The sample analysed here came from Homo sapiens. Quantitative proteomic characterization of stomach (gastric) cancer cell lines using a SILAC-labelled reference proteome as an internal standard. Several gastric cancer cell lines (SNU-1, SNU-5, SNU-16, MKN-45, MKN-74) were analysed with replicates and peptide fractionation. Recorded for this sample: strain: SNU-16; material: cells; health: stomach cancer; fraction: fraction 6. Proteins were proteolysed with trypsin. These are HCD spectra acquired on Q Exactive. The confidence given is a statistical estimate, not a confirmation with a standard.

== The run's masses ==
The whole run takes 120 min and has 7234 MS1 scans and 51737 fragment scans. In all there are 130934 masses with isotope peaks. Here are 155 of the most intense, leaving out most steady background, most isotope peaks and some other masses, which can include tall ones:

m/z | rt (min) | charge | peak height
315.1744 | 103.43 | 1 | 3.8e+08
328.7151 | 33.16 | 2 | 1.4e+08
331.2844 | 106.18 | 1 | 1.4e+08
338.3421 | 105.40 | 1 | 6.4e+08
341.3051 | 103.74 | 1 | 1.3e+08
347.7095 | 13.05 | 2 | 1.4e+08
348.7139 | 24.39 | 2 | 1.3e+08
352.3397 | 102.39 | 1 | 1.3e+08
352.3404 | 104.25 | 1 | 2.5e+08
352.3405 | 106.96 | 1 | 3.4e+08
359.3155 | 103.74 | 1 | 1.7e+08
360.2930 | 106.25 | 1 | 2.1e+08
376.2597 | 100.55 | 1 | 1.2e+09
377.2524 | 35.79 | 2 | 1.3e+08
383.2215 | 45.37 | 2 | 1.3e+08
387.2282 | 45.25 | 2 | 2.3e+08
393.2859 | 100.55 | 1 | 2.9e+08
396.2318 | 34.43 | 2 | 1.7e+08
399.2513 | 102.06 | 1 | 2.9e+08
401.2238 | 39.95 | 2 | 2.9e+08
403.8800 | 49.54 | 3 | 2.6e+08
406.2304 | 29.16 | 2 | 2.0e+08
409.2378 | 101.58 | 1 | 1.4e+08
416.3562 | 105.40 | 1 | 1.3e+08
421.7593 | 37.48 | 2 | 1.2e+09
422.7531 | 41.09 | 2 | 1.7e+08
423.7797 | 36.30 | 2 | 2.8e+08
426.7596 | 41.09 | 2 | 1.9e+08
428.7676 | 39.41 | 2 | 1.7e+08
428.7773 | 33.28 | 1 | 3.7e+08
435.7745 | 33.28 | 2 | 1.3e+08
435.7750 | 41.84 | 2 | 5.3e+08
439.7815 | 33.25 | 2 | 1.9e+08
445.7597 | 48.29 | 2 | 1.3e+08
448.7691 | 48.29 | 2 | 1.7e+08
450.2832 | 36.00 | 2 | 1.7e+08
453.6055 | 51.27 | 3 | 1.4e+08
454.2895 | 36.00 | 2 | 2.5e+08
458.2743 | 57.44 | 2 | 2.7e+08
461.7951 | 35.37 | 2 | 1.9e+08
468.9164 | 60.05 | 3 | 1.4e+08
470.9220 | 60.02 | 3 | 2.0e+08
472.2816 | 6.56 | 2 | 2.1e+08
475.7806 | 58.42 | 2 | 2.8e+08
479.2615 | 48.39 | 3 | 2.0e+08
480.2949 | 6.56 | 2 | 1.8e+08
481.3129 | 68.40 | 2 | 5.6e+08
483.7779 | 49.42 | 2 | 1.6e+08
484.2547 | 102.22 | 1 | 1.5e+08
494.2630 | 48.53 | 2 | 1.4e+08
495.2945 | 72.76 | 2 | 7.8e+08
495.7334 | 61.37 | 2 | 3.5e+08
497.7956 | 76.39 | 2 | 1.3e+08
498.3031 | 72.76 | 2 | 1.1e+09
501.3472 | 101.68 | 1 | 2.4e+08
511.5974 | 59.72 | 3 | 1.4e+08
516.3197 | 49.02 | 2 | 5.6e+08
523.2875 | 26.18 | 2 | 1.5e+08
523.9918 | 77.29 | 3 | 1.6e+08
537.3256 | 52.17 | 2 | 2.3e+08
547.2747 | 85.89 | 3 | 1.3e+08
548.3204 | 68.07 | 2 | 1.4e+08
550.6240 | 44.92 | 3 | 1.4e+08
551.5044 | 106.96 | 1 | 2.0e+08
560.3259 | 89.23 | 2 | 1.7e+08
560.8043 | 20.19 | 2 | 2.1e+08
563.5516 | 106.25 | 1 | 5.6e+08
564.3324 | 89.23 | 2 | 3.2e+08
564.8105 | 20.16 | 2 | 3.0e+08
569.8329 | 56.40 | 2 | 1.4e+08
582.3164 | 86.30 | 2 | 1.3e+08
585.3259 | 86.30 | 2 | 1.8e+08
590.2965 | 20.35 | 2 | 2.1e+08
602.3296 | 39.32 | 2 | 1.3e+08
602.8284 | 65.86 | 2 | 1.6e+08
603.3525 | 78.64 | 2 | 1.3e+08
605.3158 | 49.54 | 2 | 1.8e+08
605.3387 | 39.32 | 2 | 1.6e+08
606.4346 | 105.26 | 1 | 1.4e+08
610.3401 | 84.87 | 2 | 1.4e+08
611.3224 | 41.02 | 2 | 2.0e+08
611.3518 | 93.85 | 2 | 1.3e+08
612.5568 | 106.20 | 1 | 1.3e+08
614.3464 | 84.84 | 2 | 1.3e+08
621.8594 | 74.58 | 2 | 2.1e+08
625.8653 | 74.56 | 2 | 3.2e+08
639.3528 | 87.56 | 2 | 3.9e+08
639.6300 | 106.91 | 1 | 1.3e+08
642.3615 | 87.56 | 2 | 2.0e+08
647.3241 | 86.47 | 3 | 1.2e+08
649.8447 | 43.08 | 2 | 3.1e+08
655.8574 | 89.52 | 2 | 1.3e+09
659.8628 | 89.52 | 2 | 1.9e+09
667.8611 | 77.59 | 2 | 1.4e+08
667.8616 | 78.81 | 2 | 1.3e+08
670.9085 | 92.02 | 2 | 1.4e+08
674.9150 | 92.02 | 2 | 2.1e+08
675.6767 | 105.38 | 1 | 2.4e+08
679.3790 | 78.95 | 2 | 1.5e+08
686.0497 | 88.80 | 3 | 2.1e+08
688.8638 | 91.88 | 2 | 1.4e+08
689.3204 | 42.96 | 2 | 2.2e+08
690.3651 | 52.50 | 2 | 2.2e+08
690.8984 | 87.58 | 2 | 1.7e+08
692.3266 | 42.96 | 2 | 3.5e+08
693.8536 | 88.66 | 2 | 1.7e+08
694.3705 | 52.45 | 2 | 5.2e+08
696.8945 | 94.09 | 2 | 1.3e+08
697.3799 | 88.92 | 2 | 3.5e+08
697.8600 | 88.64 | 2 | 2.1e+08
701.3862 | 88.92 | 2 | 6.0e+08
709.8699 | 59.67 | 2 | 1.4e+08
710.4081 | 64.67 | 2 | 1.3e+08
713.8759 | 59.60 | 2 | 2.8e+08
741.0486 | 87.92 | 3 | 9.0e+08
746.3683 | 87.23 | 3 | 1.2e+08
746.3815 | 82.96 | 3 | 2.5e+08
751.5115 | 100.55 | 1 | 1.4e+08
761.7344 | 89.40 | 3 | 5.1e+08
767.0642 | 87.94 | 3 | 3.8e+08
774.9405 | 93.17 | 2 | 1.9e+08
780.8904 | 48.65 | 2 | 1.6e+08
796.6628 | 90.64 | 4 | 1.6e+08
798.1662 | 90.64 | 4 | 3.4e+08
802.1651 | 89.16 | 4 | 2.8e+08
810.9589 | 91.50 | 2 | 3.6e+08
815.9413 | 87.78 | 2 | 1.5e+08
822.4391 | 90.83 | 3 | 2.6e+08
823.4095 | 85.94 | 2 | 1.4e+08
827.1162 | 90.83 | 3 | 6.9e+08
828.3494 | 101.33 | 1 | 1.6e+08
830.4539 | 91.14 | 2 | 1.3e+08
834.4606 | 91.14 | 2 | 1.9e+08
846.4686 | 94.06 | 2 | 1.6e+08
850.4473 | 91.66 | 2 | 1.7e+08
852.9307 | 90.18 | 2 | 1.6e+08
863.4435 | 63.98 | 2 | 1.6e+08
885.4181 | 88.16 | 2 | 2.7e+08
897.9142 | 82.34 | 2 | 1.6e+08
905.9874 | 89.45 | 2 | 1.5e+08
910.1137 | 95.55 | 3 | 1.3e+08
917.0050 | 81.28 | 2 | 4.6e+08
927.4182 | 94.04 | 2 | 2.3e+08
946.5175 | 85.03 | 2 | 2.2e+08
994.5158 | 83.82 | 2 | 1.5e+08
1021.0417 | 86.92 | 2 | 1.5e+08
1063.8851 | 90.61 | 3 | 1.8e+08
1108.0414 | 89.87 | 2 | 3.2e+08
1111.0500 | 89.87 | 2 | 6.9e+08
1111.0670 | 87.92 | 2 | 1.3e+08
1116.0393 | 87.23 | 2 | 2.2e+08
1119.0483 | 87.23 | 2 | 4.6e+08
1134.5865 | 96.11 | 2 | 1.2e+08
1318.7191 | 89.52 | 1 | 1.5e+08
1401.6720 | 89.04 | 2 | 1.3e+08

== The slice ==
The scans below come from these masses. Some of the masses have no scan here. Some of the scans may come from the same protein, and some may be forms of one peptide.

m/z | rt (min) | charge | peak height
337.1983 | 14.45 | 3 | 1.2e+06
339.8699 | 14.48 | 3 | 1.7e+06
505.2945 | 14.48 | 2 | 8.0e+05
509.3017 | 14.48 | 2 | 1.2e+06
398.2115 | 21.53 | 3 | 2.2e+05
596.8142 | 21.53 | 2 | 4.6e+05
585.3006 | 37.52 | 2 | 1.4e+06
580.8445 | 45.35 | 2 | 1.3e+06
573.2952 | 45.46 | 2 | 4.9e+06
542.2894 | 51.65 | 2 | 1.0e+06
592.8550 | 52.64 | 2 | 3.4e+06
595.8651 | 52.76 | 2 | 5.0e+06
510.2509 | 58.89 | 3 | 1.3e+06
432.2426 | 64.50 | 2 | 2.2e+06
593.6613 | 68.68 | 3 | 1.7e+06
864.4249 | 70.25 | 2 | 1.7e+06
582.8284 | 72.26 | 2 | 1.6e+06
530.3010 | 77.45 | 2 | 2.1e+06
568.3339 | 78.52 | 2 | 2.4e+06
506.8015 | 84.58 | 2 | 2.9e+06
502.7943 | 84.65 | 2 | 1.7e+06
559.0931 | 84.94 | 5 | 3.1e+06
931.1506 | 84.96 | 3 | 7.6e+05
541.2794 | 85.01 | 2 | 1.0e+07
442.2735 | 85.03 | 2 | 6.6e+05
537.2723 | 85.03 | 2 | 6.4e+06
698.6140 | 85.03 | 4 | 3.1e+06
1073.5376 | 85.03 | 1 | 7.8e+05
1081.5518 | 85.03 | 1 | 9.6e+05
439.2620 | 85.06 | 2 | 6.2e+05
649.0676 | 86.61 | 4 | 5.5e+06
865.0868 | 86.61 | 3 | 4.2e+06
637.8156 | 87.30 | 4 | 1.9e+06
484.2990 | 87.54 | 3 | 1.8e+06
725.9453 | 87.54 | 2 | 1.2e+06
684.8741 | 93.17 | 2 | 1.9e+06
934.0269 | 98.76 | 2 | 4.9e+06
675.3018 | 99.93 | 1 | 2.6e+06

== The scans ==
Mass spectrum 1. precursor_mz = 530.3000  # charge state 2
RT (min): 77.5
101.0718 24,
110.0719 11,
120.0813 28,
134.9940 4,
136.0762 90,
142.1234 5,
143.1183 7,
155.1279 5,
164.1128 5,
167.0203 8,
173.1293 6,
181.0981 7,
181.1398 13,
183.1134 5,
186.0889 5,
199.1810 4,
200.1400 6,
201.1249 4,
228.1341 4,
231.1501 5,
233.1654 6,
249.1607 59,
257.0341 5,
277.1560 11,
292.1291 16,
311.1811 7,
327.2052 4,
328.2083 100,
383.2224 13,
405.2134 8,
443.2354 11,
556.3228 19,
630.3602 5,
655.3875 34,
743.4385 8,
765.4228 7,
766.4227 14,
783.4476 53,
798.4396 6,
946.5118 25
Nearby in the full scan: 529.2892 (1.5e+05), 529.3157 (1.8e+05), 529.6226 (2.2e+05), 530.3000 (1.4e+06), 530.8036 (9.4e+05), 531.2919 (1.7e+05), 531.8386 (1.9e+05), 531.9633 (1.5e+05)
Fragment annotation:
101.07 → imm(Q)
120.08 → imm(F)
136.08 → imm(Y)
164.11 → y1-17
181.14 → y1
200.14 → internal QV-28
228.13 → internal QV
249.16 → a2
277.16 → b2
292.13 → internal YQ
311.18 → y2-17
328.21 → y2
383.22 → y6-18^2
405.21 → b3
443.24 → y3
556.32 → y4
655.39 → y5
766.42 → y6-17
783.45 → y6
946.51 → y7
Possible peptides: {"IYQVLDFR[+6.0201]": "firm, 99%"}

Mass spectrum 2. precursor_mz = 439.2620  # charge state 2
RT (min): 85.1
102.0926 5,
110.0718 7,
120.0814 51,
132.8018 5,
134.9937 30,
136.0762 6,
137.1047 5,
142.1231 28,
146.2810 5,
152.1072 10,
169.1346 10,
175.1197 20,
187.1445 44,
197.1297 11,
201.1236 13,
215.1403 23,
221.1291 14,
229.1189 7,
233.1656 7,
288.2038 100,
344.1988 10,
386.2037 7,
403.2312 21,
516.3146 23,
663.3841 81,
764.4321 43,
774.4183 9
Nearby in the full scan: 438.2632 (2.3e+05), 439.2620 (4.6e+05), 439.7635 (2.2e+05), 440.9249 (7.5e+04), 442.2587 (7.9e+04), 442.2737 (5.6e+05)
Fragment annotation:
120.08 → imm(F)
175.12 → y1
187.14 → a2
197.13 → b2-18
201.12 → internal LD-28
215.14 → b2
229.12 → internal LD
288.20 → y2
344.20 → b3-18
386.20 → y3-17
403.23 → y3
516.31 → y4
663.38 → y5
764.43 → y6
Possible peptides: {"LTFLDLR": "firm, 99%"}

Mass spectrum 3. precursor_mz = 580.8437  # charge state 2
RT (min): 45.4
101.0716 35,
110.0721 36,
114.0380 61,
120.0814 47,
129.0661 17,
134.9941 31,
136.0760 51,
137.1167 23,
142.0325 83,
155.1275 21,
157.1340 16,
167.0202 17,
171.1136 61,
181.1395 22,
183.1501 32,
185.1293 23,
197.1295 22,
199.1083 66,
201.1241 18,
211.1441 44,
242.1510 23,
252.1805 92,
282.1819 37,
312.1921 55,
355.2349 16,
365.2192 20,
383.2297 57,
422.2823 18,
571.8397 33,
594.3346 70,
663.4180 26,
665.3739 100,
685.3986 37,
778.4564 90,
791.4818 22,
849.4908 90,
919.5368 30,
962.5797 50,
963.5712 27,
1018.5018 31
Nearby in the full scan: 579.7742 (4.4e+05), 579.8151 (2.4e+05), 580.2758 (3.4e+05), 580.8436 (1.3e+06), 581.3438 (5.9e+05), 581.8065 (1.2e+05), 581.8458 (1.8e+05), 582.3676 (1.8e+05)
Fragment annotation:
101.07 → internal AG-28
129.07 → internal AG
137.12 → y1-18
155.13 → y1
157.13 → internal LA-28
171.11 → a2
183.15 → internal PL-28
185.13 → internal LA
199.11 → b2
211.14 → internal PL
242.15 → internal LAG
252.18 → y2
282.18 → internal PLA
312.19 → b3
355.23 → a4
365.22 → b4-18
383.23 → b4
571.84 → parent-18^2
594.33 → y6
665.37 → y7
778.46 → y8
849.49 → y9
962.58 → y10
Possible peptides: {"TPLALAGSPTPK[+8.0142]": "firm, 99%"}

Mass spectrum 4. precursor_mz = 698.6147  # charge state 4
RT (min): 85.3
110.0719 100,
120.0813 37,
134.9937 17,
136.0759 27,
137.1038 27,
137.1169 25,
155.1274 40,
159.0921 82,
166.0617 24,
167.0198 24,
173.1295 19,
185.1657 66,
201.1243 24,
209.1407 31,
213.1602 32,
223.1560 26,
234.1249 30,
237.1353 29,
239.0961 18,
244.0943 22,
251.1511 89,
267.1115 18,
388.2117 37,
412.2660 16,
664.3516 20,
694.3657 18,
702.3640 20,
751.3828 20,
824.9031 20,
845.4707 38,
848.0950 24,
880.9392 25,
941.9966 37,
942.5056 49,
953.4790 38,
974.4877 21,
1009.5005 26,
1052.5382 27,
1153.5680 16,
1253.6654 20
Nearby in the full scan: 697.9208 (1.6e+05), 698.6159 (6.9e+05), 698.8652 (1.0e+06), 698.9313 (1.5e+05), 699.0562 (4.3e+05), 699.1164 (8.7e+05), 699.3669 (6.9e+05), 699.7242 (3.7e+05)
Fragment annotation:
110.07 → imm(H)
137.12 → y1-18
155.13 → y1
159.09 → imm(W)
173.13 → internal SL-28
185.17 → internal LV-28
201.12 → internal SL
209.14 → internal HV-28
213.16 → internal LV
223.16 → a2
237.14 → internal HV
251.15 → b2
267.11 → internal EH
388.21 → b3
412.27 → y4
664.35 → y6
694.37 → parent-17^4
702.36 → y13^2
751.38 → y7
845.47 → b8
880.94 → y16^2
953.48 → y9
1009.50 → y18^2
1052.54 → y10
Possible peptides: {"LHHVSSLAWLDEHTLVTTSHDASVK[+8.0142]": "firm, 99%"}

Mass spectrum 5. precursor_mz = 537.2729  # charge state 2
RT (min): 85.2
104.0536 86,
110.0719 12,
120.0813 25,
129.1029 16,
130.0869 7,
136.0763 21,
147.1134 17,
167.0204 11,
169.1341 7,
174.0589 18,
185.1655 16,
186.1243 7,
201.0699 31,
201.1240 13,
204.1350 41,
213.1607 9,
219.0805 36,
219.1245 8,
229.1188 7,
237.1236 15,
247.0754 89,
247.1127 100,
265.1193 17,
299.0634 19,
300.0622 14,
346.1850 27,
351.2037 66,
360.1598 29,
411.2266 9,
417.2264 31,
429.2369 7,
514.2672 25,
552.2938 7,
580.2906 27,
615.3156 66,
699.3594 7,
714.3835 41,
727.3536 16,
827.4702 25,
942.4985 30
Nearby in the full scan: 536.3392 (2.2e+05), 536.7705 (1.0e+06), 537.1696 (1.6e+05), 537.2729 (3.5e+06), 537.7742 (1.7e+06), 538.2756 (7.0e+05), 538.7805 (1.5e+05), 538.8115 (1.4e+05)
Fragment annotation:
104.05 → imm(M)
120.08 → imm(F)
129.10 → y1-18
130.09 → y1-17
136.08 → imm(Y)
147.11 → y1
185.17 → internal LV-28
186.12 → y2-18
201.12 → internal VT
204.14 → y2
213.16 → internal LV
219.08 → a2
229.12 → internal DL
237.12 → internal TY-28
247.08 → b2
265.12 → internal TY
351.20 → y3
360.16 → b3
429.24 → internal DLVT
514.27 → y4
615.32 → y5
714.38 → y6
827.47 → y7
942.50 → y8
Possible peptides: {"MDLVTYFGK": "firm, 99%"}

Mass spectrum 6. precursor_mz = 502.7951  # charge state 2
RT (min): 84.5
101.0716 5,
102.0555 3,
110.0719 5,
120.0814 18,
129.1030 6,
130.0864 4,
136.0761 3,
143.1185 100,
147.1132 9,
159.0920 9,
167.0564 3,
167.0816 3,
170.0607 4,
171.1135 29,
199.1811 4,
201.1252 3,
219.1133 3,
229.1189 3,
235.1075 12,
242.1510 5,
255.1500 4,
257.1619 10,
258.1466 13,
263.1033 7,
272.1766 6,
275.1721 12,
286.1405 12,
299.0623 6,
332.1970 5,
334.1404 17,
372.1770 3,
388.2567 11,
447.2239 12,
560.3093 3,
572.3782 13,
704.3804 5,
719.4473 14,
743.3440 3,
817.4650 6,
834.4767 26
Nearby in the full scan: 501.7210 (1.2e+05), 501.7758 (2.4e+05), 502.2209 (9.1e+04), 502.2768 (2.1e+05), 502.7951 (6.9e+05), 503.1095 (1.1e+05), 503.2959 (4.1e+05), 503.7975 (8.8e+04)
Fragment annotation:
101.07 → imm(Q)
120.08 → imm(F)
129.10 → y1-18
130.09 → y1-17
143.12 → a2
147.11 → y1
171.11 → b2
201.13 → internal LD-28
219.11 → internal FA
229.12 → internal LD
235.11 → internal DF-28
242.15 → internal LQ
257.16 → y2-18
258.15 → a3
263.10 → internal DF
275.17 → y2
286.14 → b3
332.20 → internal FAL
334.14 → internal DFA
388.26 → y3
447.22 → internal LDFA
572.38 → y5
719.45 → y6
834.48 → y7
Possible peptides: {"GLDFALLQK": "firm, 99%"}

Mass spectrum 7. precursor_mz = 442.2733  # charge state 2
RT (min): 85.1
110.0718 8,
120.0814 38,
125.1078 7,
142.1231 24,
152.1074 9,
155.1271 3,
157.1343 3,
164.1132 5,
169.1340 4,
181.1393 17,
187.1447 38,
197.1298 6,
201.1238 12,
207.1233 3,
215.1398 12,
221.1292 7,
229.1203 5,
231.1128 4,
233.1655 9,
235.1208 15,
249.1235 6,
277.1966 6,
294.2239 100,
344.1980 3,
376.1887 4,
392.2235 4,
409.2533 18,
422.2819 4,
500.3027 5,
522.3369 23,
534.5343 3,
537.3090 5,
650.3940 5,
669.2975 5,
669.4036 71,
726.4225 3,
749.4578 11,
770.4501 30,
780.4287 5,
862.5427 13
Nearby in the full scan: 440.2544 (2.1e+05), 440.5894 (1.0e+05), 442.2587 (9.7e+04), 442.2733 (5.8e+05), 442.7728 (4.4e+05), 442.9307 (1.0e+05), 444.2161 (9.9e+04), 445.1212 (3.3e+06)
Compared with scan 2, the neutral mass is about 6.02 Da heavier. The peaks in common include scan 2's b2. Shifted by that mass: that scan's y1 to 181.14, y2 to 294.22, y3 to 409.25, y4 to 522.34, y5 to 669.40.
Fragment annotation:
120.08 → imm(F)
164.11 → y1-17
181.14 → y1
187.14 → a2
197.13 → b2-18
201.12 → internal LD-28
215.14 → b2
221.13 → internal TF-28
229.12 → internal LD
231.11 → internal TF-18
249.12 → internal TF
277.20 → y2-17
294.22 → y2
344.20 → b3-18
376.19 → internal FLD
392.22 → y3-17
409.25 → y3
522.34 → y4
669.40 → y5
770.45 → y6
Possible peptides: {"LTFLDLR[+6.0201]": "firm, 99%"}

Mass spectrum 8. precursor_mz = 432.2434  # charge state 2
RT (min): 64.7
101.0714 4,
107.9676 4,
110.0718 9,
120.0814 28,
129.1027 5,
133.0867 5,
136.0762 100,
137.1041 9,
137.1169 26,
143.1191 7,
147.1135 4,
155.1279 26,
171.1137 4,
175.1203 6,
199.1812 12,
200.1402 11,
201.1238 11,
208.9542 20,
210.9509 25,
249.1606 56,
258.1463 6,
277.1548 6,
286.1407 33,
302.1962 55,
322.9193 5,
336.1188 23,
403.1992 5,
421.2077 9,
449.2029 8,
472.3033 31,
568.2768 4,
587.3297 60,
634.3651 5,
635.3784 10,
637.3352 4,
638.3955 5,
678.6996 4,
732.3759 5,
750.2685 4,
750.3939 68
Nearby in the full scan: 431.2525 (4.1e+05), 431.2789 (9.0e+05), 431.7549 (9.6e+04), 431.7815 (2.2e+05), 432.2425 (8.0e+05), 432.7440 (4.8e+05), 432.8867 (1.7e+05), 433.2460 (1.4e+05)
Fragment annotation:
120.08 → imm(F)
136.08 → imm(Y)
137.12 → y1-18
143.12 → internal GL-28
155.13 → y1
171.11 → internal GL
249.16 → a2
277.15 → b2
286.14 → internal DGL
302.20 → y2
336.12 → internal YDG
421.21 → a4
449.20 → b4
472.30 → y4
587.33 → y5
732.38 → y6-18
750.39 → y6
Possible peptides: {"LYDGLFK[+8.0142]": "firm, 99%"}

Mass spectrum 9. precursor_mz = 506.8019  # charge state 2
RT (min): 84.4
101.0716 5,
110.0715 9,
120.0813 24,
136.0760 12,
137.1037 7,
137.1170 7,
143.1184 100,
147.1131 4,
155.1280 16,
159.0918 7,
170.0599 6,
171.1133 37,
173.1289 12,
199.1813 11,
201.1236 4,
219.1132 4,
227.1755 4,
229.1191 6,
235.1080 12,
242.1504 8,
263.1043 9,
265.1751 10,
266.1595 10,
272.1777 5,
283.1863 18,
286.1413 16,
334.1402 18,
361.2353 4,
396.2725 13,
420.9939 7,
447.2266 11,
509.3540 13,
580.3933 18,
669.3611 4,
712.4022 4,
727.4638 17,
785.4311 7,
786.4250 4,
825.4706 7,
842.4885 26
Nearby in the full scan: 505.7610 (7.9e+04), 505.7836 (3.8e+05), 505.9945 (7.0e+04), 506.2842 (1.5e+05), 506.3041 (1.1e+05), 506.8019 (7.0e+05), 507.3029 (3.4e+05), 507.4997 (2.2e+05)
Compared with scan 6, this peptide measures about 8.01 Da heavier. The peaks in common include that scan's b2 and b3. Moved by the same mass: that scan's y1 to 155.13, y2 to 283.19, y3 to 396.27, y5 to 580.39, y6 to 727.46.
Fragment annotation:
101.07 → imm(Q)
120.08 → imm(F)
137.12 → y1-18
143.12 → a2
155.13 → y1
171.11 → b2
199.18 → internal LL-28
201.12 → internal LD-28
219.11 → internal FA
227.18 → internal LL
229.12 → internal LD
235.11 → internal DF-28
242.15 → internal LQ
263.10 → internal DF
265.18 → y2-18
266.16 → y2-17
283.19 → y2
286.14 → b3
334.14 → internal DFA
396.27 → y3
447.23 → internal LDFA
509.35 → y4
580.39 → y5
712.40 → b7-18
727.46 → y6
825.47 → y7-17
842.49 → y7
Possible peptides: {"GLDFALLQK[+8.0142]": "firm, 99%"}

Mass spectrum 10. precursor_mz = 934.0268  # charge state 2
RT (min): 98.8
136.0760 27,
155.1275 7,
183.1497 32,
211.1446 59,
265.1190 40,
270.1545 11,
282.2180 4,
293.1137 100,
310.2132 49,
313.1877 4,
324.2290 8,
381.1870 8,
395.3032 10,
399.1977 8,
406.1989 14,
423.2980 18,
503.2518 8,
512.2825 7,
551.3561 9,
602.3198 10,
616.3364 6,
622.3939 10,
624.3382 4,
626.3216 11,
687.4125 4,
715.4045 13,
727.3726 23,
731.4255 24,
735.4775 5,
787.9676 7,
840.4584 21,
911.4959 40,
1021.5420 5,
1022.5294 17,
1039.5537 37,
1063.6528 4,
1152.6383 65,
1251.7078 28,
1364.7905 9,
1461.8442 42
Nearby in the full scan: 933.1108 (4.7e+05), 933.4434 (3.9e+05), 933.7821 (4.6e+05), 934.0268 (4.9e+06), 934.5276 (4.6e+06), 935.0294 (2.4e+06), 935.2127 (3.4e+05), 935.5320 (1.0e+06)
Fragment annotation:
136.08 → imm(Y)
155.13 → y1
183.15 → internal LP-28
211.14 → internal LP
265.12 → a2
270.15 → y2
293.11 → b2
310.21 → internal PLV
313.19 → internal IQA
324.23 → internal LPL
381.19 → y3-18
399.20 → y3
406.20 → b3
423.30 → internal LPLV
503.25 → b4
512.28 → y4
551.36 → internal PLVIQ
616.34 → b5
622.39 → internal PLVIQA
626.32 → y5
687.41 → a6
715.40 → b6
727.37 → y6
731.43 → y13^2
787.97 → y14^2
840.46 → y7
911.50 → y8
1021.54 → y9-18
1022.53 → y9-17
1039.55 → y9
1152.64 → y10
1251.71 → y11
1364.79 → y12
1461.84 → y13
Possible peptides: {"YELPLVIQALTNIEDK[+8.0142]": "good, 90%"}

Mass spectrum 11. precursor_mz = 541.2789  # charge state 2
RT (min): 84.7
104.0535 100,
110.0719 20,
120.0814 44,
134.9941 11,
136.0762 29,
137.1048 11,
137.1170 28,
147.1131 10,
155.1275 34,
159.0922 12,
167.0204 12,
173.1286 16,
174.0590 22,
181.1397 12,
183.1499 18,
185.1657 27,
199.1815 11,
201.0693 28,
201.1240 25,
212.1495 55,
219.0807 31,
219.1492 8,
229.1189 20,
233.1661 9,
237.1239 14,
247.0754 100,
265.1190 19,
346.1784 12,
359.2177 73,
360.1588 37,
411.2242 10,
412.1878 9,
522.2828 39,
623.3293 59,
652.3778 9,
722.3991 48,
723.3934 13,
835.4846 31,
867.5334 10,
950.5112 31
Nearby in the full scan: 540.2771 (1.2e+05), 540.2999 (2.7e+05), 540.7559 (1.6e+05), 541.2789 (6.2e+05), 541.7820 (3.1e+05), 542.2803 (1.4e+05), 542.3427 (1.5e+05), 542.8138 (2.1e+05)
Against scan 5, the neutral mass is about 8.01 Da heavier. Shared peaks include that scan's b2 and b3. Shifted by that mass: that scan's y1 to 155.13, y2 to 212.15, y3 to 359.22, y4 to 522.28, y5 to 623.33.
Fragment annotation:
104.05 → imm(M)
120.08 → imm(F)
136.08 → imm(Y)
137.12 → y1-18
155.13 → y1
173.13 → internal VT-28
201.12 → internal VT
212.15 → y2
219.08 → a2
229.12 → internal DL
237.12 → internal TY-28
247.08 → b2
265.12 → internal TY
359.22 → y3
360.16 → b3
412.19 → internal TYF
522.28 → y4
623.33 → y5
722.40 → y6
835.48 → y7
950.51 → y8
Possible peptides: {"MDLVTYFGK[+8.0142]": "firm, 99%"}

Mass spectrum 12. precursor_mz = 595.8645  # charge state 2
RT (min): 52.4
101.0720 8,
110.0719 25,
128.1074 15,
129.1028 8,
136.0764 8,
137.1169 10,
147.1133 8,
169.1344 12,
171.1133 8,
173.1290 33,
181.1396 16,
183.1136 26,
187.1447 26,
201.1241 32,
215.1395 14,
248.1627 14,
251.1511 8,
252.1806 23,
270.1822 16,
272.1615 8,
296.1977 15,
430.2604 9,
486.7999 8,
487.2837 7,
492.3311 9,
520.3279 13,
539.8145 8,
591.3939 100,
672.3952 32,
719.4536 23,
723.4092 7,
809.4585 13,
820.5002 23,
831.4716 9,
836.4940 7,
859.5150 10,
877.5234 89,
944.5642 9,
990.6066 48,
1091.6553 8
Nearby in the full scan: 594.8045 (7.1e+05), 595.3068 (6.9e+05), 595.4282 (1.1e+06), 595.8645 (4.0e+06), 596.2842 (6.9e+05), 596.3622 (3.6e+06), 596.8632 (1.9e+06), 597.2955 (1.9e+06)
Fragment annotation:
101.07 → imm(Q)
171.11 → internal LG
173.13 → a2
181.14 → y1
183.11 → b2-18
187.14 → internal TL-28
201.12 → b2
215.14 → internal TL
272.16 → internal TLG
296.20 → y5^2
430.26 → y8-18^2
486.80 → y9-18^2
591.39 → y5
719.45 → y6
820.50 → y7
859.52 → y8-18
877.52 → y8
990.61 → y9
1091.66 → y10
Possible peptides: {"VTLGTQPTVLR[+6.0201]": "firm, 99%"}

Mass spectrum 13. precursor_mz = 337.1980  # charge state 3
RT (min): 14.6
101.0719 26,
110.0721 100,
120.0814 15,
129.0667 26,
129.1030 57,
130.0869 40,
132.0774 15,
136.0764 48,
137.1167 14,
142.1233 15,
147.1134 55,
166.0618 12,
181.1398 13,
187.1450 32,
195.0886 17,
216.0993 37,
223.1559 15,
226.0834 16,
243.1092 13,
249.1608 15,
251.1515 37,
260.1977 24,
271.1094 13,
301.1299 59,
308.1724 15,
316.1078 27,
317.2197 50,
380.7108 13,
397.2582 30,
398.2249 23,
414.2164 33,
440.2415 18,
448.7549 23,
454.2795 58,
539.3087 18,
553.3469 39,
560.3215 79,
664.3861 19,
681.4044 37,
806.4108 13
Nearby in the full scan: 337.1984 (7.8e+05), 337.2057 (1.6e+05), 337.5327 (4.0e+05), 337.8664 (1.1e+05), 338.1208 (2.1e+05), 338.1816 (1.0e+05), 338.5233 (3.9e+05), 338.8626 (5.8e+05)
Fragment annotation:
101.07 → imm(Q)
110.07 → imm(H)
129.10 → y1-18
130.09 → y1-17
147.11 → y1
187.15 → a2
195.09 → internal HG
216.10 → internal TN
243.11 → internal NQ
260.20 → y2
308.17 → internal HGL
317.22 → y3
398.22 → y7^2
440.24 → y8-17^2
448.75 → y8^2
454.28 → y4
553.35 → y5
664.39 → y6-17
681.40 → y6
Possible peptides: {"ITNQVHGLK": "firm, 99%"}

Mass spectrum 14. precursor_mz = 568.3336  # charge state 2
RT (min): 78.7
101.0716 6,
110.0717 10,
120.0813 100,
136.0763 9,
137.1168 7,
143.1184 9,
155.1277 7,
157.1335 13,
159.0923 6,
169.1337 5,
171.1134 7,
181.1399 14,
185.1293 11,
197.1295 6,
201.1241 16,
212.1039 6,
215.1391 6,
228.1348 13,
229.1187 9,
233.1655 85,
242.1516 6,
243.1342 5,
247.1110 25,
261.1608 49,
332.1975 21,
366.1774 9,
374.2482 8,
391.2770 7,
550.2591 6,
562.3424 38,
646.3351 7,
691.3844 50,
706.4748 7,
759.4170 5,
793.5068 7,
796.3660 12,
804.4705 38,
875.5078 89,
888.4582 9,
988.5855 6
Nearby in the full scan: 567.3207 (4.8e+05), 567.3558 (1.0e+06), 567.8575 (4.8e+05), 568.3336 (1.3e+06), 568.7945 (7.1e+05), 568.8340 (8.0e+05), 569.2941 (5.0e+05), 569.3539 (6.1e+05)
Fragment annotation:
120.08 → imm(F)
157.13 → internal LA-28
181.14 → y1
185.13 → internal LA
212.10 → internal NP
215.14 → internal LE-28
233.17 → a2
243.13 → internal LE
261.16 → b2
332.20 → b3
374.25 → y3-17
391.28 → y3
562.34 → y5
691.38 → y6
804.47 → y7
875.51 → y8
988.59 → y9
Possible peptides: {"FLALEGNPLR[+6.0201]": "firm, 99%"}

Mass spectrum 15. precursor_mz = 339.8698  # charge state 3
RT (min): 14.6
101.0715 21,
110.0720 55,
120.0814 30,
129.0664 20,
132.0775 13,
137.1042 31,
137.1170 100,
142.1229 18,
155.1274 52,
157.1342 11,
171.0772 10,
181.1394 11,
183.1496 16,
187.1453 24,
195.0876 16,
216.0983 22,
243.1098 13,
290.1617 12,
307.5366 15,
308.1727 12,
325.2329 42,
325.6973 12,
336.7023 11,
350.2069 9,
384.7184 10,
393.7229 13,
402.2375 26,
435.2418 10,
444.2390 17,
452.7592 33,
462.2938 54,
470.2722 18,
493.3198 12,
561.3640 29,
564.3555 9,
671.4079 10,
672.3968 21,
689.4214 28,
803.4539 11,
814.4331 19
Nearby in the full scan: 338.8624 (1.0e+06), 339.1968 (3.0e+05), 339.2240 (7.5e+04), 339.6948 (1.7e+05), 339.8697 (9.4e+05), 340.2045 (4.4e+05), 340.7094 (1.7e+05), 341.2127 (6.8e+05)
Against scan 13, this peptide measures about 8.02 Da heavier. Moved by the same mass: scan 13's y1 to 155.13, y3 to 325.23, y4 to 462.29, y5 to 561.36, y6 to 689.42.
Fragment annotation:
101.07 → imm(Q)
110.07 → imm(H)
137.12 → y1-18
155.13 → y1
187.15 → a2
195.09 → internal HG
216.10 → internal TN
243.11 → internal NQ
308.17 → internal HGL
325.23 → y3
336.70 → y6-17^2
393.72 → y7-17^2
402.24 → y7^2
452.76 → y8^2
462.29 → y4
561.36 → y5
672.40 → y6-17
689.42 → y6
803.45 → y7
Possible peptides: {"ITNQVHGLK[+8.0142]": "firm, 99%"}

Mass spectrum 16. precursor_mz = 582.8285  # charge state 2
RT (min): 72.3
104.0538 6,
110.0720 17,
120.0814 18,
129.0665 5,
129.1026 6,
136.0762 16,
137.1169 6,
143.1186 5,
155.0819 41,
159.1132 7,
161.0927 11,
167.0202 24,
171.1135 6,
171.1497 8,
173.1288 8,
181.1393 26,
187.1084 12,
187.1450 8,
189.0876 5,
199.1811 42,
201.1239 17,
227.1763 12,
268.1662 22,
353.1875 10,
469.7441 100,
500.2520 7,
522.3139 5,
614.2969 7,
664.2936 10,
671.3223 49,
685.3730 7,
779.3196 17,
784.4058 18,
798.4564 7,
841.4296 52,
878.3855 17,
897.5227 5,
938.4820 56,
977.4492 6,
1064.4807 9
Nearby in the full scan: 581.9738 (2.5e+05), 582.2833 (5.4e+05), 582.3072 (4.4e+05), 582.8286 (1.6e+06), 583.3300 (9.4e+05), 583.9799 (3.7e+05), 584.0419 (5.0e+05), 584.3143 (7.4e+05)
Fragment annotation:
120.08 → imm(F)
143.12 → internal GI-28
155.08 → internal PG
171.11 → internal GI
181.14 → y1
199.18 → a2
227.18 → b2
268.17 → internal IPG
353.19 → y3
469.74 → y9^2
500.25 → y4
614.30 → y5
671.32 → y6
784.41 → y7
841.43 → y8
938.48 → y9
Possible peptides: {"IIPGIGNFGDR[+6.0201]": "firm, 99%"}

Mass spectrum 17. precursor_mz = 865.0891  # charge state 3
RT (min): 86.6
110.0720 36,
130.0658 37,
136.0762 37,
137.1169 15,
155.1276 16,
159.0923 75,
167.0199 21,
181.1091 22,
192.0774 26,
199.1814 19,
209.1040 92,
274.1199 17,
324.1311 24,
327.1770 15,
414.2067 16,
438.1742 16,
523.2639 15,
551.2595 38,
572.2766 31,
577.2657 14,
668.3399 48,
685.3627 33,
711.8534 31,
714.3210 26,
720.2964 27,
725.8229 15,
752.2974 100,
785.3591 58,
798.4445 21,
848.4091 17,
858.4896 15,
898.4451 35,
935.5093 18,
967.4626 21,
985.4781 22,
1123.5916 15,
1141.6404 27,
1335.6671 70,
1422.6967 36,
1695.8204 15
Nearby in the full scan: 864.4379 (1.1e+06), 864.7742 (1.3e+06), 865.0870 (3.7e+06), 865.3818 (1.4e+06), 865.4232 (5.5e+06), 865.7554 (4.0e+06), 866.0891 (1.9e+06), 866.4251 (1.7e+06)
Fragment annotation:
110.07 → imm(H)
136.08 → imm(Y)
137.12 → y1-18
155.13 → y1
159.09 → imm(W)
181.11 → a2
209.10 → b2
274.12 → internal SW
324.13 → b3
327.18 → y3
414.21 → y4
438.17 → b5
523.26 → a6
551.26 → b6
572.28 → y6
668.34 → y13^2
685.36 → y7
711.85 → y14^2
714.32 → b7
785.36 → b8
798.44 → y8
848.41 → y16^2
898.45 → b9
935.51 → y9
967.46 → b10-18
985.48 → b10
1123.59 → y11
1335.67 → y13
1422.70 → y14
1695.82 → y16
Possible peptides: {"AHDGGIYAISWSPDSTHLLSASGDK[+8.0142]": "firm, 99%"}

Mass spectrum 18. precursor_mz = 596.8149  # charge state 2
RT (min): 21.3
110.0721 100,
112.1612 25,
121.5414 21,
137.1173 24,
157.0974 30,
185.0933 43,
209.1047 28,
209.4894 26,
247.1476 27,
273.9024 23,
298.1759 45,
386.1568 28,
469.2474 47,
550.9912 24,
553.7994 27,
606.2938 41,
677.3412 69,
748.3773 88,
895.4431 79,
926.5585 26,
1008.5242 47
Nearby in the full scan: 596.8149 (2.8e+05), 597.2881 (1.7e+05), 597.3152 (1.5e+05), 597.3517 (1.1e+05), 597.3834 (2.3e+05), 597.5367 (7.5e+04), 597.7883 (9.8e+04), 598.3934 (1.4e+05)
Fragment annotation:
110.07 → imm(H)
157.10 → a2
185.09 → b2
209.10 → internal AH
298.18 → b3
469.25 → y5
606.29 → y6
677.34 → y7
748.38 → y8
895.44 → y9
1008.52 → y10
Possible peptides: {"SPLFAAHGGSSR[+6.0201]": "firm, 99%"}

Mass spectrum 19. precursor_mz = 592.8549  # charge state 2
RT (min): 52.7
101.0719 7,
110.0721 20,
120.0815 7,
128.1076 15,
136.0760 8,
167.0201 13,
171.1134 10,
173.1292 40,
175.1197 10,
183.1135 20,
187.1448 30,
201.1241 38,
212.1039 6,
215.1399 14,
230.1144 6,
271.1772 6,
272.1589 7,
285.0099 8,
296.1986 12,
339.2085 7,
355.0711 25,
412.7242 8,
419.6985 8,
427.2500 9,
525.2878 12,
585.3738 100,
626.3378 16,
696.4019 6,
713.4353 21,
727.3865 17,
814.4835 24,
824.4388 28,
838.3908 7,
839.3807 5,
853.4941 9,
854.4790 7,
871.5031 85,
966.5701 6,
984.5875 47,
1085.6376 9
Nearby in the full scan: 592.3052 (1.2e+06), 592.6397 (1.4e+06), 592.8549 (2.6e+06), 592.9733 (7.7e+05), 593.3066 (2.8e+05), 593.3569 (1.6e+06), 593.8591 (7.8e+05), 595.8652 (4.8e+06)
Relative to scan 12, the neutral mass is about 6.02 Da lighter. The peaks in common include scan 12's b2. Moved by the same mass: scan 12's y1 to 175.12, y5 to 585.37, y6 to 713.44, y7 to 814.48, y8 to 871.50.
Fragment annotation:
101.07 → imm(Q)
171.11 → internal LG
173.13 → a2
175.12 → y1
183.11 → b2-18
187.14 → internal TL-28
201.12 → b2
212.10 → internal TQ-18
215.14 → internal TL
230.11 → internal TQ
271.18 → y2-17
296.20 → b3-18
427.25 → y8-18^2
585.37 → y5
696.40 → y6-17
713.44 → y6
814.48 → y7
853.49 → y8-18
854.48 → y8-17
871.50 → y8
966.57 → y9-18
984.59 → y9
1085.64 → y10
Possible peptides: {"VTLGTQPTVLR": "firm, 99%"}

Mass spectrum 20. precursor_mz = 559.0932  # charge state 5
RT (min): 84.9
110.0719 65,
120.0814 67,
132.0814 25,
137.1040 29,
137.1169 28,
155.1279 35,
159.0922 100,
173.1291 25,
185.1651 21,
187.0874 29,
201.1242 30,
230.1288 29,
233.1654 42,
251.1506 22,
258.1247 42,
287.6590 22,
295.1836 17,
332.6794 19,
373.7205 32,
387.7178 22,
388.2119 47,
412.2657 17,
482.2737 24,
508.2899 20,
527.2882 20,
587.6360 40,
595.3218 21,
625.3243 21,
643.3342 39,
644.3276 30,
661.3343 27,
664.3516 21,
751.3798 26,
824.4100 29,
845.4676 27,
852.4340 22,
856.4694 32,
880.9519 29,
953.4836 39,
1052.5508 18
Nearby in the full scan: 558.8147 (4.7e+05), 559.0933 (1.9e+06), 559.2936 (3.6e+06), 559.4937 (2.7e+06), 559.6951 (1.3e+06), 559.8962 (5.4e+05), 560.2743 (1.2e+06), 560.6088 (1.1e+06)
The same neutral mass as scan 4, at another charge and at about the same time. Recurring here: scan 4's b8, y1, y4, y6, y7, y9, y10 and y16^2.
Fragment annotation:
110.07 → imm(H)
137.12 → y1-18
155.13 → y1
159.09 → imm(W)
173.13 → internal SL-28
201.12 → internal SL
230.13 → internal AW-28
251.15 → b2
258.12 → internal AW
287.66 → b5^2
332.68 → y6^2
387.72 → b7^2
388.21 → b3
412.27 → y4
527.29 → y5
587.64 → y16^3
643.33 → b6-18
664.35 → y6
751.38 → y7
824.41 → y15^2
845.47 → b8
852.43 → y8
880.95 → y16^2
953.48 → y9
1052.55 → y10
Possible peptides: {"LHHVSSLAWLDEHTLVTTSHDASVK[+8.0142]": "firm, 99%"}

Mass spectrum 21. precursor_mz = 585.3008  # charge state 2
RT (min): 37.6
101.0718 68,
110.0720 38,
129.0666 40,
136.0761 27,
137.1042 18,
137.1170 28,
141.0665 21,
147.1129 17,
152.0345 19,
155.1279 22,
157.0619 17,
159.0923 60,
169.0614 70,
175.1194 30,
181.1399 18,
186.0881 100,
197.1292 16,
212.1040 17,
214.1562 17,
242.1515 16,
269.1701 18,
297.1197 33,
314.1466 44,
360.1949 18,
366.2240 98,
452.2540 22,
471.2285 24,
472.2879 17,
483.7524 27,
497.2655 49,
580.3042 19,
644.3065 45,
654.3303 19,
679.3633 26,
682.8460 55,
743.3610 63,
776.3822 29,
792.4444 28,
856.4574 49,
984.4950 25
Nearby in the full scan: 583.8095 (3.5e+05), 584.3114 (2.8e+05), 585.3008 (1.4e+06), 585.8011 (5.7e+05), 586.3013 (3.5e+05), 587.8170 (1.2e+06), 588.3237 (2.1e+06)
Fragment annotation:
101.07 → imm(Q)
137.12 → y1-18
155.13 → y1
169.06 → b2-17
186.09 → b2
212.10 → internal PN
214.16 → internal QL-28
242.15 → internal QL
269.17 → y2
297.12 → b3-17
314.15 → b3
360.19 → internal LVM[+15.9949]
366.22 → y3
497.27 → y4
580.30 → y5-64
644.31 → y5
743.36 → y6
856.46 → y7
Possible peptides: {"GQQLVM[+15.9949]MPNK[+8.0142]": "good, 95%"}

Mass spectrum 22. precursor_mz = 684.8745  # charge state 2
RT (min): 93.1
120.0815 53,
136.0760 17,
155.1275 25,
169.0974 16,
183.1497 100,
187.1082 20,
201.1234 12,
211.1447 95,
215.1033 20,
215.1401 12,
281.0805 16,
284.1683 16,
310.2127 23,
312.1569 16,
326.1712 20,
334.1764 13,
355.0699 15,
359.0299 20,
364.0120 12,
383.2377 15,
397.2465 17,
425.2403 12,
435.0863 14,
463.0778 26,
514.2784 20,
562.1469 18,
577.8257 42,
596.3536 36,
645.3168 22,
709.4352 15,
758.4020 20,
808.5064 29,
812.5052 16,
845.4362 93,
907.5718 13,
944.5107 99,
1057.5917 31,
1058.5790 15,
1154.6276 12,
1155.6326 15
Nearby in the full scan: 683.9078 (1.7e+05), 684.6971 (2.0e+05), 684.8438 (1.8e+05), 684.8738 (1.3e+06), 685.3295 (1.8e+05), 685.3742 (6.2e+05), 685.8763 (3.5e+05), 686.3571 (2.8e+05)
Fragment annotation:
155.13 → y1
183.15 → internal PL-28
187.11 → a2
201.12 → internal SL
211.14 → internal PL
215.10 → b2
284.17 → y2
310.21 → internal PLV
312.16 → b3
326.17 → internal DPL
383.24 → y3
397.25 → a4
425.24 → b4
514.28 → y4
577.83 → y10^2
645.32 → y5
758.40 → y6
845.44 → y7
944.51 → y8
1057.59 → y9
1154.63 → y10
1155.63 → y10 iso1
Possible peptides: {"VDPLVSLMMVEK[+8.0142]": "firm, 99%"}

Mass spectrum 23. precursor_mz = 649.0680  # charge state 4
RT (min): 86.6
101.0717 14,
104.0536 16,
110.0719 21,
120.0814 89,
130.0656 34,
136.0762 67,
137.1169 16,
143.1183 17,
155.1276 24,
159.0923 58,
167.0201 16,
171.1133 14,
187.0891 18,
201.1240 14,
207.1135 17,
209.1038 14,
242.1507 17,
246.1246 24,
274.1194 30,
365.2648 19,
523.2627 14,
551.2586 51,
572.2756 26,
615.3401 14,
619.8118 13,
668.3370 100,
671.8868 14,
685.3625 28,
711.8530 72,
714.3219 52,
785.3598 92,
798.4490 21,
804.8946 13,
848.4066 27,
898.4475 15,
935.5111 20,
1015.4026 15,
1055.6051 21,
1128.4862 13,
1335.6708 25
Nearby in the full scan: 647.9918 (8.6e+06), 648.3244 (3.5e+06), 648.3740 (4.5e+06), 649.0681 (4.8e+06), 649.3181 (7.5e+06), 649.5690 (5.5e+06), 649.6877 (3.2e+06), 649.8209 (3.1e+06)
Same neutral mass as scan 17, in a different charge state and at about the same time. Shared peaks include scan 17's y6, y7, y8, y9, y13, y13^2, y14^2 and y16^2.
Fragment annotation:
110.07 → imm(H)
136.08 → imm(Y)
137.12 → y1-18
143.12 → internal GI-28
155.13 → y1
159.09 → imm(W)
171.11 → internal GI
201.12 → internal IS
209.10 → b2
246.12 → internal SW-28
274.12 → internal SW
523.26 → a6
551.26 → b6
572.28 → y6
619.81 → y12^2
668.34 → y13^2
685.36 → y7
711.85 → y14^2
714.32 → b7
785.36 → b8
798.45 → y8
804.89 → y15^2
848.41 → y16^2
898.45 → b9
935.51 → y9
1335.67 → y13
Possible peptides: {"AHDGGIYAISWSPDSTHLLSASGDK[+8.0142]": "firm, 99%"}

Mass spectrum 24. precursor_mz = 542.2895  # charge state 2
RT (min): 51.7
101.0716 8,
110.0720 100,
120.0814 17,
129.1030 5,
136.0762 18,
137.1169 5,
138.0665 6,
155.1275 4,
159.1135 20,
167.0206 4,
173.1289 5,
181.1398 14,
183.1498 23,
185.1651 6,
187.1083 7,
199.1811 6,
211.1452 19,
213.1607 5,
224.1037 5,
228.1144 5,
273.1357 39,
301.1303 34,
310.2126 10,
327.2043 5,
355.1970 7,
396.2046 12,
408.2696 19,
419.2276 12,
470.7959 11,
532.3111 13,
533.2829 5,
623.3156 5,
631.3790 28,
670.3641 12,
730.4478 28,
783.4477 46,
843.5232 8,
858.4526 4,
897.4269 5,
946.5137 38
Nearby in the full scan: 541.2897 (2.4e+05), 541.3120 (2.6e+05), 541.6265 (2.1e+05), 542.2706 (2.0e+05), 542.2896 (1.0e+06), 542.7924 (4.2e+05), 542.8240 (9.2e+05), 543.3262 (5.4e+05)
Fragment annotation:
101.07 → imm(Q)
110.07 → imm(H)
120.08 → imm(F)
136.08 → imm(Y)
181.14 → y1
273.14 → a2
301.13 → b2
396.20 → b3-18
408.27 → y3
533.28 → parent-18^2
670.36 → y5
783.45 → y6
946.51 → y7
Possible peptides: {"HYLFDVQR[+6.0201]": "firm, 99%"}

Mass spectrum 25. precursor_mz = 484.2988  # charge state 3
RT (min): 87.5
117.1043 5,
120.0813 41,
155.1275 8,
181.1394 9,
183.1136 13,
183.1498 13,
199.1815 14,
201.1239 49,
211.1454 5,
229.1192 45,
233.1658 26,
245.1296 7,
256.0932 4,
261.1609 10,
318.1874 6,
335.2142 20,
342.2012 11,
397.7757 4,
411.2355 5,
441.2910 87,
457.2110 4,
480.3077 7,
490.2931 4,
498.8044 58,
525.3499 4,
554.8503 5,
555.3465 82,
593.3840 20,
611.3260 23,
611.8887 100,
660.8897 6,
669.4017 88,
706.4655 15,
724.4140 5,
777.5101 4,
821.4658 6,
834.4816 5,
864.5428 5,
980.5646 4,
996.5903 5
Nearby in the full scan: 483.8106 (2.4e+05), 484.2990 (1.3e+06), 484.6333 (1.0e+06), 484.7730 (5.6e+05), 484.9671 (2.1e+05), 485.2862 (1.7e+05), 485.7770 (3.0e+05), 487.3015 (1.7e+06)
Fragment annotation:
181.14 → y1
201.12 → a2
229.12 → b2
318.19 → y3-17
335.21 → y3
342.20 → b3
397.78 → y7^2
441.29 → y8^2
480.31 → y4-17
490.29 → y9-17^2
498.80 → y9^2
555.35 → y10^2
611.89 → y11^2
660.89 → y12-17^2
669.40 → y12^2
777.51 → y7-17
864.54 → y8-17
Possible peptides: {"IDILDSALLR[+6.0201]PGR[+6.0201]": "firm, 99%"}

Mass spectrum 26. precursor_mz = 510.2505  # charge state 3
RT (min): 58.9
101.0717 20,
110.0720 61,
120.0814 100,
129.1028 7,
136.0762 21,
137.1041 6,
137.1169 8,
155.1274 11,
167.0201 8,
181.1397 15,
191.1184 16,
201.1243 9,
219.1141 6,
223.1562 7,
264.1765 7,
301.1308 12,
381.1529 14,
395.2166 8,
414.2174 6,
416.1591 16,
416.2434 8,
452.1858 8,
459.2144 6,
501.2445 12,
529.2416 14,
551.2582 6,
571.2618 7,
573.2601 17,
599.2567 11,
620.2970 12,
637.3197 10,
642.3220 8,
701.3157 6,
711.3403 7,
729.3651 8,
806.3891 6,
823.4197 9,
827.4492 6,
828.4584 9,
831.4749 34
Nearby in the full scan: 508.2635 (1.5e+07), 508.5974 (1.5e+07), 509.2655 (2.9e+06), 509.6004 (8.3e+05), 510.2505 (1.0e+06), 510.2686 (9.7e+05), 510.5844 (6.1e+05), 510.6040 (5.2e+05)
Fragment annotation:
101.07 → imm(Q)
110.07 → imm(H)
136.08 → imm(Y)
181.14 → y1
201.12 → a2
264.18 → y2-64
395.22 → y3-64
414.22 → internal YHI
416.16 → internal DYH
459.21 → y3
501.24 → a4
529.24 → b4
573.26 → y4
637.32 → y5-64
642.32 → b5
701.32 → y5
711.34 → b6-18
729.37 → b6
823.42 → y7-64
Possible peptides: {"LDYHISVQNMM[+15.9949]R[+6.0201]": "tentative, 50%", "LDYHISVQNM[+15.9949]MR[+6.0201]": "tentative, 45%"}
The site of the modification is ambiguous.

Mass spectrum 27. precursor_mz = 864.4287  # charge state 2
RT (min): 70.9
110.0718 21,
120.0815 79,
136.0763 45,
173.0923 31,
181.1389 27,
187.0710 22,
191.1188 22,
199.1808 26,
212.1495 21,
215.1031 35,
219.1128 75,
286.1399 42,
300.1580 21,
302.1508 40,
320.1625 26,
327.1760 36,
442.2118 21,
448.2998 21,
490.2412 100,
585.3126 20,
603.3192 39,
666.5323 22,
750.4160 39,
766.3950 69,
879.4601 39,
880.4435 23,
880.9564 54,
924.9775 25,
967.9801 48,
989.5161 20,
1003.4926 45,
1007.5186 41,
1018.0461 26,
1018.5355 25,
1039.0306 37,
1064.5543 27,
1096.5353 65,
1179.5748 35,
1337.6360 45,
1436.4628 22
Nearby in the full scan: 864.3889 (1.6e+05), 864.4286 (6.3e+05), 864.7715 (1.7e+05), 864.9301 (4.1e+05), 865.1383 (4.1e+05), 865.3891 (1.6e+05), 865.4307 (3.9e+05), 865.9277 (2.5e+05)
Fragment annotation:
120.08 → imm(F)
136.08 → imm(Y)
173.09 → internal AT
187.07 → internal AD
191.12 → a2
212.15 → y2
219.11 → b2
302.15 → b3-18
320.16 → b3
327.18 → y3
490.24 → y4
585.31 → y5-18
603.32 → y5
766.40 → y6
879.46 → y7
989.52 → y8-18
1007.52 → y8
1064.55 → y9
1179.57 → y10
1337.64 → y12
Possible peptides: {"FATASADGQIYIYDGK[+8.0142]": "firm, 99%"}

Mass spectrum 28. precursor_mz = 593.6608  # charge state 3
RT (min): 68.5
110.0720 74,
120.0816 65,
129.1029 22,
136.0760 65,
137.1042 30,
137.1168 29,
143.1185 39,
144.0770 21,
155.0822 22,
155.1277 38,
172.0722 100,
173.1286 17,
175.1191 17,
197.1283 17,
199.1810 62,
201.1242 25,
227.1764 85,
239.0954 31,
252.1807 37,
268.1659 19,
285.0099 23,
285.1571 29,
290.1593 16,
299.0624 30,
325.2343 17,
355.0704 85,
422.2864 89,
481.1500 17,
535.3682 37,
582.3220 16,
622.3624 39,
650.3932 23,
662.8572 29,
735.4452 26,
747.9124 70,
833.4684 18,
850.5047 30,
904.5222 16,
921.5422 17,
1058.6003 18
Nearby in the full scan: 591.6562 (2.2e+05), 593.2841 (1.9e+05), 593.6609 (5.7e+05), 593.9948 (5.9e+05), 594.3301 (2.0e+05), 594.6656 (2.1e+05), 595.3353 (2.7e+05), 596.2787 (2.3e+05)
Fragment annotation:
110.07 → imm(H)
137.12 → y1-18
144.08 → a2
155.08 → internal PG
155.13 → y1
172.07 → b2
173.13 → internal SI-28
201.12 → internal SI
268.17 → internal LPG
285.16 → b3
325.23 → y3
422.29 → y4
535.37 → y5
650.39 → y6
662.86 → y12^2
747.91 → y14^2
850.50 → y8
904.52 → y9-17
921.54 → y9
1058.60 → y10
Possible peptides: {"NGIGIHEHASIDLPGIK[+8.0142]": "firm, 99%"}

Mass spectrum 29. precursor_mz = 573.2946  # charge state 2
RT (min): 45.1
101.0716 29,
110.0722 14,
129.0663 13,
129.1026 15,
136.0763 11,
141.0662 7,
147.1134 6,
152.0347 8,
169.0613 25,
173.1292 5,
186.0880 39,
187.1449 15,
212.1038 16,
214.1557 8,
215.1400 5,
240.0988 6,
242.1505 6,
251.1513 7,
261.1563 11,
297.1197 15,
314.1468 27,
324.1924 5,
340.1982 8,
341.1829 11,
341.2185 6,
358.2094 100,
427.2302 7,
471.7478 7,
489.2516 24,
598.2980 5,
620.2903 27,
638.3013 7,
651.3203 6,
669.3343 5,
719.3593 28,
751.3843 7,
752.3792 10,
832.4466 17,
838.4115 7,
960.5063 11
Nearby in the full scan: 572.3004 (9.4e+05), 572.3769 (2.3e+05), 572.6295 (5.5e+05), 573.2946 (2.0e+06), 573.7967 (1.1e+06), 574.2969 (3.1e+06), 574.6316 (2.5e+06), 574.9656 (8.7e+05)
Compared with scan 21, the neutral mass is about 24.01 Da lighter. The peaks in common include scan 21's b2 and b3. Moved by the same mass: that scan's y5 to 620.29, y6 to 719.36, y7 to 832.45.
Fragment annotation:
101.07 → imm(Q)
129.10 → y1-18
147.11 → y1
169.06 → b2-17
186.09 → b2
212.10 → internal PN
214.16 → internal QL-28
242.15 → internal QL
261.16 → y2
297.12 → b3-17
314.15 → b3
340.20 → y3-18
341.18 → y3-17
341.22 → internal QLV
358.21 → y3
427.23 → b4
489.25 → y4
620.29 → y5
719.36 → y6
832.45 → y7
960.51 → y8
Possible peptides: {"GQQLVMMPNK": "firm, 99%"}

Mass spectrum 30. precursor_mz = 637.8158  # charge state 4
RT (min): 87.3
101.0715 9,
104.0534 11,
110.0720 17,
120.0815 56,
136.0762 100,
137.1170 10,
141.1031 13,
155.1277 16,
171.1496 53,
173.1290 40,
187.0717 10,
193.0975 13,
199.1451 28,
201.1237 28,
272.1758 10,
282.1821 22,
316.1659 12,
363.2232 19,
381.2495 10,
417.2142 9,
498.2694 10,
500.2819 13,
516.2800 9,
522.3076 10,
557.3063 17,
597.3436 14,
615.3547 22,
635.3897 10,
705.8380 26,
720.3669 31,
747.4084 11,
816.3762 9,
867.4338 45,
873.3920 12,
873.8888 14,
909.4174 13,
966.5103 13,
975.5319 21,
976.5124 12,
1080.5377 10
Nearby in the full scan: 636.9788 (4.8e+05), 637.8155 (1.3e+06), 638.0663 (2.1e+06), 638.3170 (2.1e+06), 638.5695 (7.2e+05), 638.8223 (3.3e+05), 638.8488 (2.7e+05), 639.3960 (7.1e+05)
Fragment annotation:
110.07 → imm(H)
120.08 → imm(F)
136.08 → imm(Y)
137.12 → y1-18
155.13 → y1
171.15 → a2
173.13 → internal VT-28
187.07 → internal AD
199.15 → b2
201.12 → internal VT
282.18 → b3-18
363.22 → y3
381.25 → b4-18
500.28 → y4
557.31 → y5
615.35 → b6-18
705.84 → y12^2
720.37 → y6
867.43 → y7
873.39 → y15^2
873.89 → y15^2 iso1
966.51 → y8
975.53 → b10
1080.54 → y9
Possible peptides: {"VVTVFSVADGYSENNVFYGHHAK[+8.0142]": "firm, 99%"}

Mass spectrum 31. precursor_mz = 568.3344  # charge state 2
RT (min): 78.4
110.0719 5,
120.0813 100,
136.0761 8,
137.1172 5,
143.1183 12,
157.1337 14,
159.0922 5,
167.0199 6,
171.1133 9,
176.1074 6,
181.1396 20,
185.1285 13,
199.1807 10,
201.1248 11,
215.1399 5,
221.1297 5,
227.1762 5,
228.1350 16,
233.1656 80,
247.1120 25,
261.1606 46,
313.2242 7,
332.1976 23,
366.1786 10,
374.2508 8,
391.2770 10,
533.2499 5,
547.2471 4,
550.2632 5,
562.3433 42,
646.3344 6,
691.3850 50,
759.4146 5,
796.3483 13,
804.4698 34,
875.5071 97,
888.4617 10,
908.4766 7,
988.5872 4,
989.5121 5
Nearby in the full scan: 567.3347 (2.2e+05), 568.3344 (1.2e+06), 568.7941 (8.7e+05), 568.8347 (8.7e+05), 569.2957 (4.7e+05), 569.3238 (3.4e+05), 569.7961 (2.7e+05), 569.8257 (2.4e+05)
The same precursor as scan 14 and at about the same time. Recurring here: that scan's b3, y1, y3, y5, y6, y7, y8 and y9.
Fragment annotation:
120.08 → imm(F)
157.13 → internal LA-28
181.14 → y1
185.13 → internal LA
233.17 → a2
261.16 → b2
332.20 → b3
374.25 → y3-17
391.28 → y3
562.34 → y5
691.39 → y6
804.47 → y7
875.51 → y8
988.59 → y9
Possible peptides: {"FLALEGNPLR[+6.0201]": "firm, 99%"}

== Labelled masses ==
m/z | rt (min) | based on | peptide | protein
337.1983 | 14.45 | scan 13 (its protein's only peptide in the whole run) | ITNQVHGLK | PSMD7 (rests on one peptide)
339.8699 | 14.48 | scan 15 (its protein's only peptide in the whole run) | ITNQVHGLK[+8.0142] | PSMD7 (rests on one peptide)
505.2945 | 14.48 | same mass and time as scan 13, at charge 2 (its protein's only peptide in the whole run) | ITNQVHGLK | PSMD7 (rests on one peptide)
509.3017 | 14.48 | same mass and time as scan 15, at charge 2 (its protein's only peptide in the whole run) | ITNQVHGLK[+8.0142] | PSMD7 (rests on one peptide)
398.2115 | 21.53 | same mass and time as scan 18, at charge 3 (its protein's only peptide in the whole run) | SPLFAAHGGSSR[+6.0201] | NADSYN1 (rests on one peptide)
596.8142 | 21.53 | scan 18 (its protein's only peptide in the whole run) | SPLFAAHGGSSR[+6.0201] | NADSYN1 (rests on one peptide)
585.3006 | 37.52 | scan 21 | GQQLVM[+15.9949]MPNK[+8.0142] | GSPT2 (or a close relative)
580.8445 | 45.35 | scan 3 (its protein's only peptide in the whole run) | TPLALAGSPTPK[+8.0142] | WIZ (rests on one peptide)
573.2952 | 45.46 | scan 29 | GQQLVMMPNK | GSPT2 (or a close relative)
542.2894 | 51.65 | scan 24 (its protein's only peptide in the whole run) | HYLFDVQR[+6.0201] | ATP5PB (rests on one peptide)
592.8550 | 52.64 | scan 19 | VTLGTQPTVLR | DDB1
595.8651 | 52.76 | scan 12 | VTLGTQPTVLR[+6.0201] | DDB1
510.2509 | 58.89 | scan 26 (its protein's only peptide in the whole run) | LDYHISVQNMM[+15.9949]R[+6.0201] (site uncertain) | ATP5PB (rests on one peptide)
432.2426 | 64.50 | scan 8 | LYDGLFK[+8.0142] | DDB1
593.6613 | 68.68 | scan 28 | NGIGIHEHASIDLPGIK[+8.0142] | DDB1
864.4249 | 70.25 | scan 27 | FATASADGQIYIYDGK[+8.0142] | WDR1
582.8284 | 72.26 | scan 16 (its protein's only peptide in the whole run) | IIPGIGNFGDR[+6.0201] | UCKL1 (rests on one peptide)
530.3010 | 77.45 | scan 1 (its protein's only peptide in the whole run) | IYQVLDFR[+6.0201] | GTF3C5 (rests on one peptide)
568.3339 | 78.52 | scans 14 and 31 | FLALEGNPLR[+6.0201] | LRRC40
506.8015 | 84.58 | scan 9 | GLDFALLQK[+8.0142] | IK
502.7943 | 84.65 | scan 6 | GLDFALLQK | IK
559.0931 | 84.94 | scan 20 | LHHVSSLAWLDEHTLVTTSHDASVK[+8.0142] | WDR1
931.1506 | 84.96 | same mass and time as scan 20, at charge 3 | LHHVSSLAWLDEHTLVTTSHDASVK[+8.0142] | WDR1
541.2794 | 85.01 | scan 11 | MDLVTYFGK[+8.0142] | CNP
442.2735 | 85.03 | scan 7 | LTFLDLR[+6.0201] | LRRC40
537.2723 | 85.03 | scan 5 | MDLVTYFGK | CNP
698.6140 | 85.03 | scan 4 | LHHVSSLAWLDEHTLVTTSHDASVK[+8.0142] | WDR1
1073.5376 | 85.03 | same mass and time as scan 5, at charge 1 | MDLVTYFGK | CNP
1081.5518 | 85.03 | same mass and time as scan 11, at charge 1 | MDLVTYFGK[+8.0142] | CNP
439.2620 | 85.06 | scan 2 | LTFLDLR | LRRC40
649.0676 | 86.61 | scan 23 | AHDGGIYAISWSPDSTHLLSASGDK[+8.0142] | WDR1
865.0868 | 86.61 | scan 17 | AHDGGIYAISWSPDSTHLLSASGDK[+8.0142] | WDR1
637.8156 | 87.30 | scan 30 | VVTVFSVADGYSENNVFYGHHAK[+8.0142] | WDR1
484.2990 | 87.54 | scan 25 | IDILDSALLR[+6.0201]PGR[+6.0201] | PSMC5
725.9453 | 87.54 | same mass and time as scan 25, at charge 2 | IDILDSALLR[+6.0201]PGR[+6.0201] | PSMC5
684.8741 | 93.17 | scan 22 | VDPLVSLMMVEK[+8.0142] | PSMC5
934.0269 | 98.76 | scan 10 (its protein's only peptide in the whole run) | YELPLVIQALTNIEDK[+8.0142] | SLC38A2 (rests on one peptide)
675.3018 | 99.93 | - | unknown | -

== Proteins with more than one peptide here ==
- Scans 2, 7, 14 and 31: 2 peptides of Leucine-rich repeat-containing protein 40 (LRRC40, Q9H9A6). These scans cover residues 338-347 and 474-480 of its 602 residues.
- Scans 4, 17, 20, 23, 27 and 30: 4 peptides of WD repeat-containing protein 1 (WDR1, O75083). These scans cover residues 204-219, 232-256, 512-534 and 576-600 of its 606 residues.
- Scans 8, 12, 19 and 28: 3 peptides of DNA damage-binding protein 1 (DDB1, Q16531). These scans cover residues 135-141, 392-408 and 629-639 of its 1140 residues.
- Scans 22 and 25: 2 peptides of 26S proteasome regulatory subunit 8 (PSMC5, P62195). These scans cover residues 131-142 and 298-310 of its 406 residues.
- Scans 24 and 26: 2 peptides of ATP synthase peripheral stalk subunit b, mitochondrial (ATP5PB, P24539). These scans cover residues 164-171 and 197-208 of its 256 residues.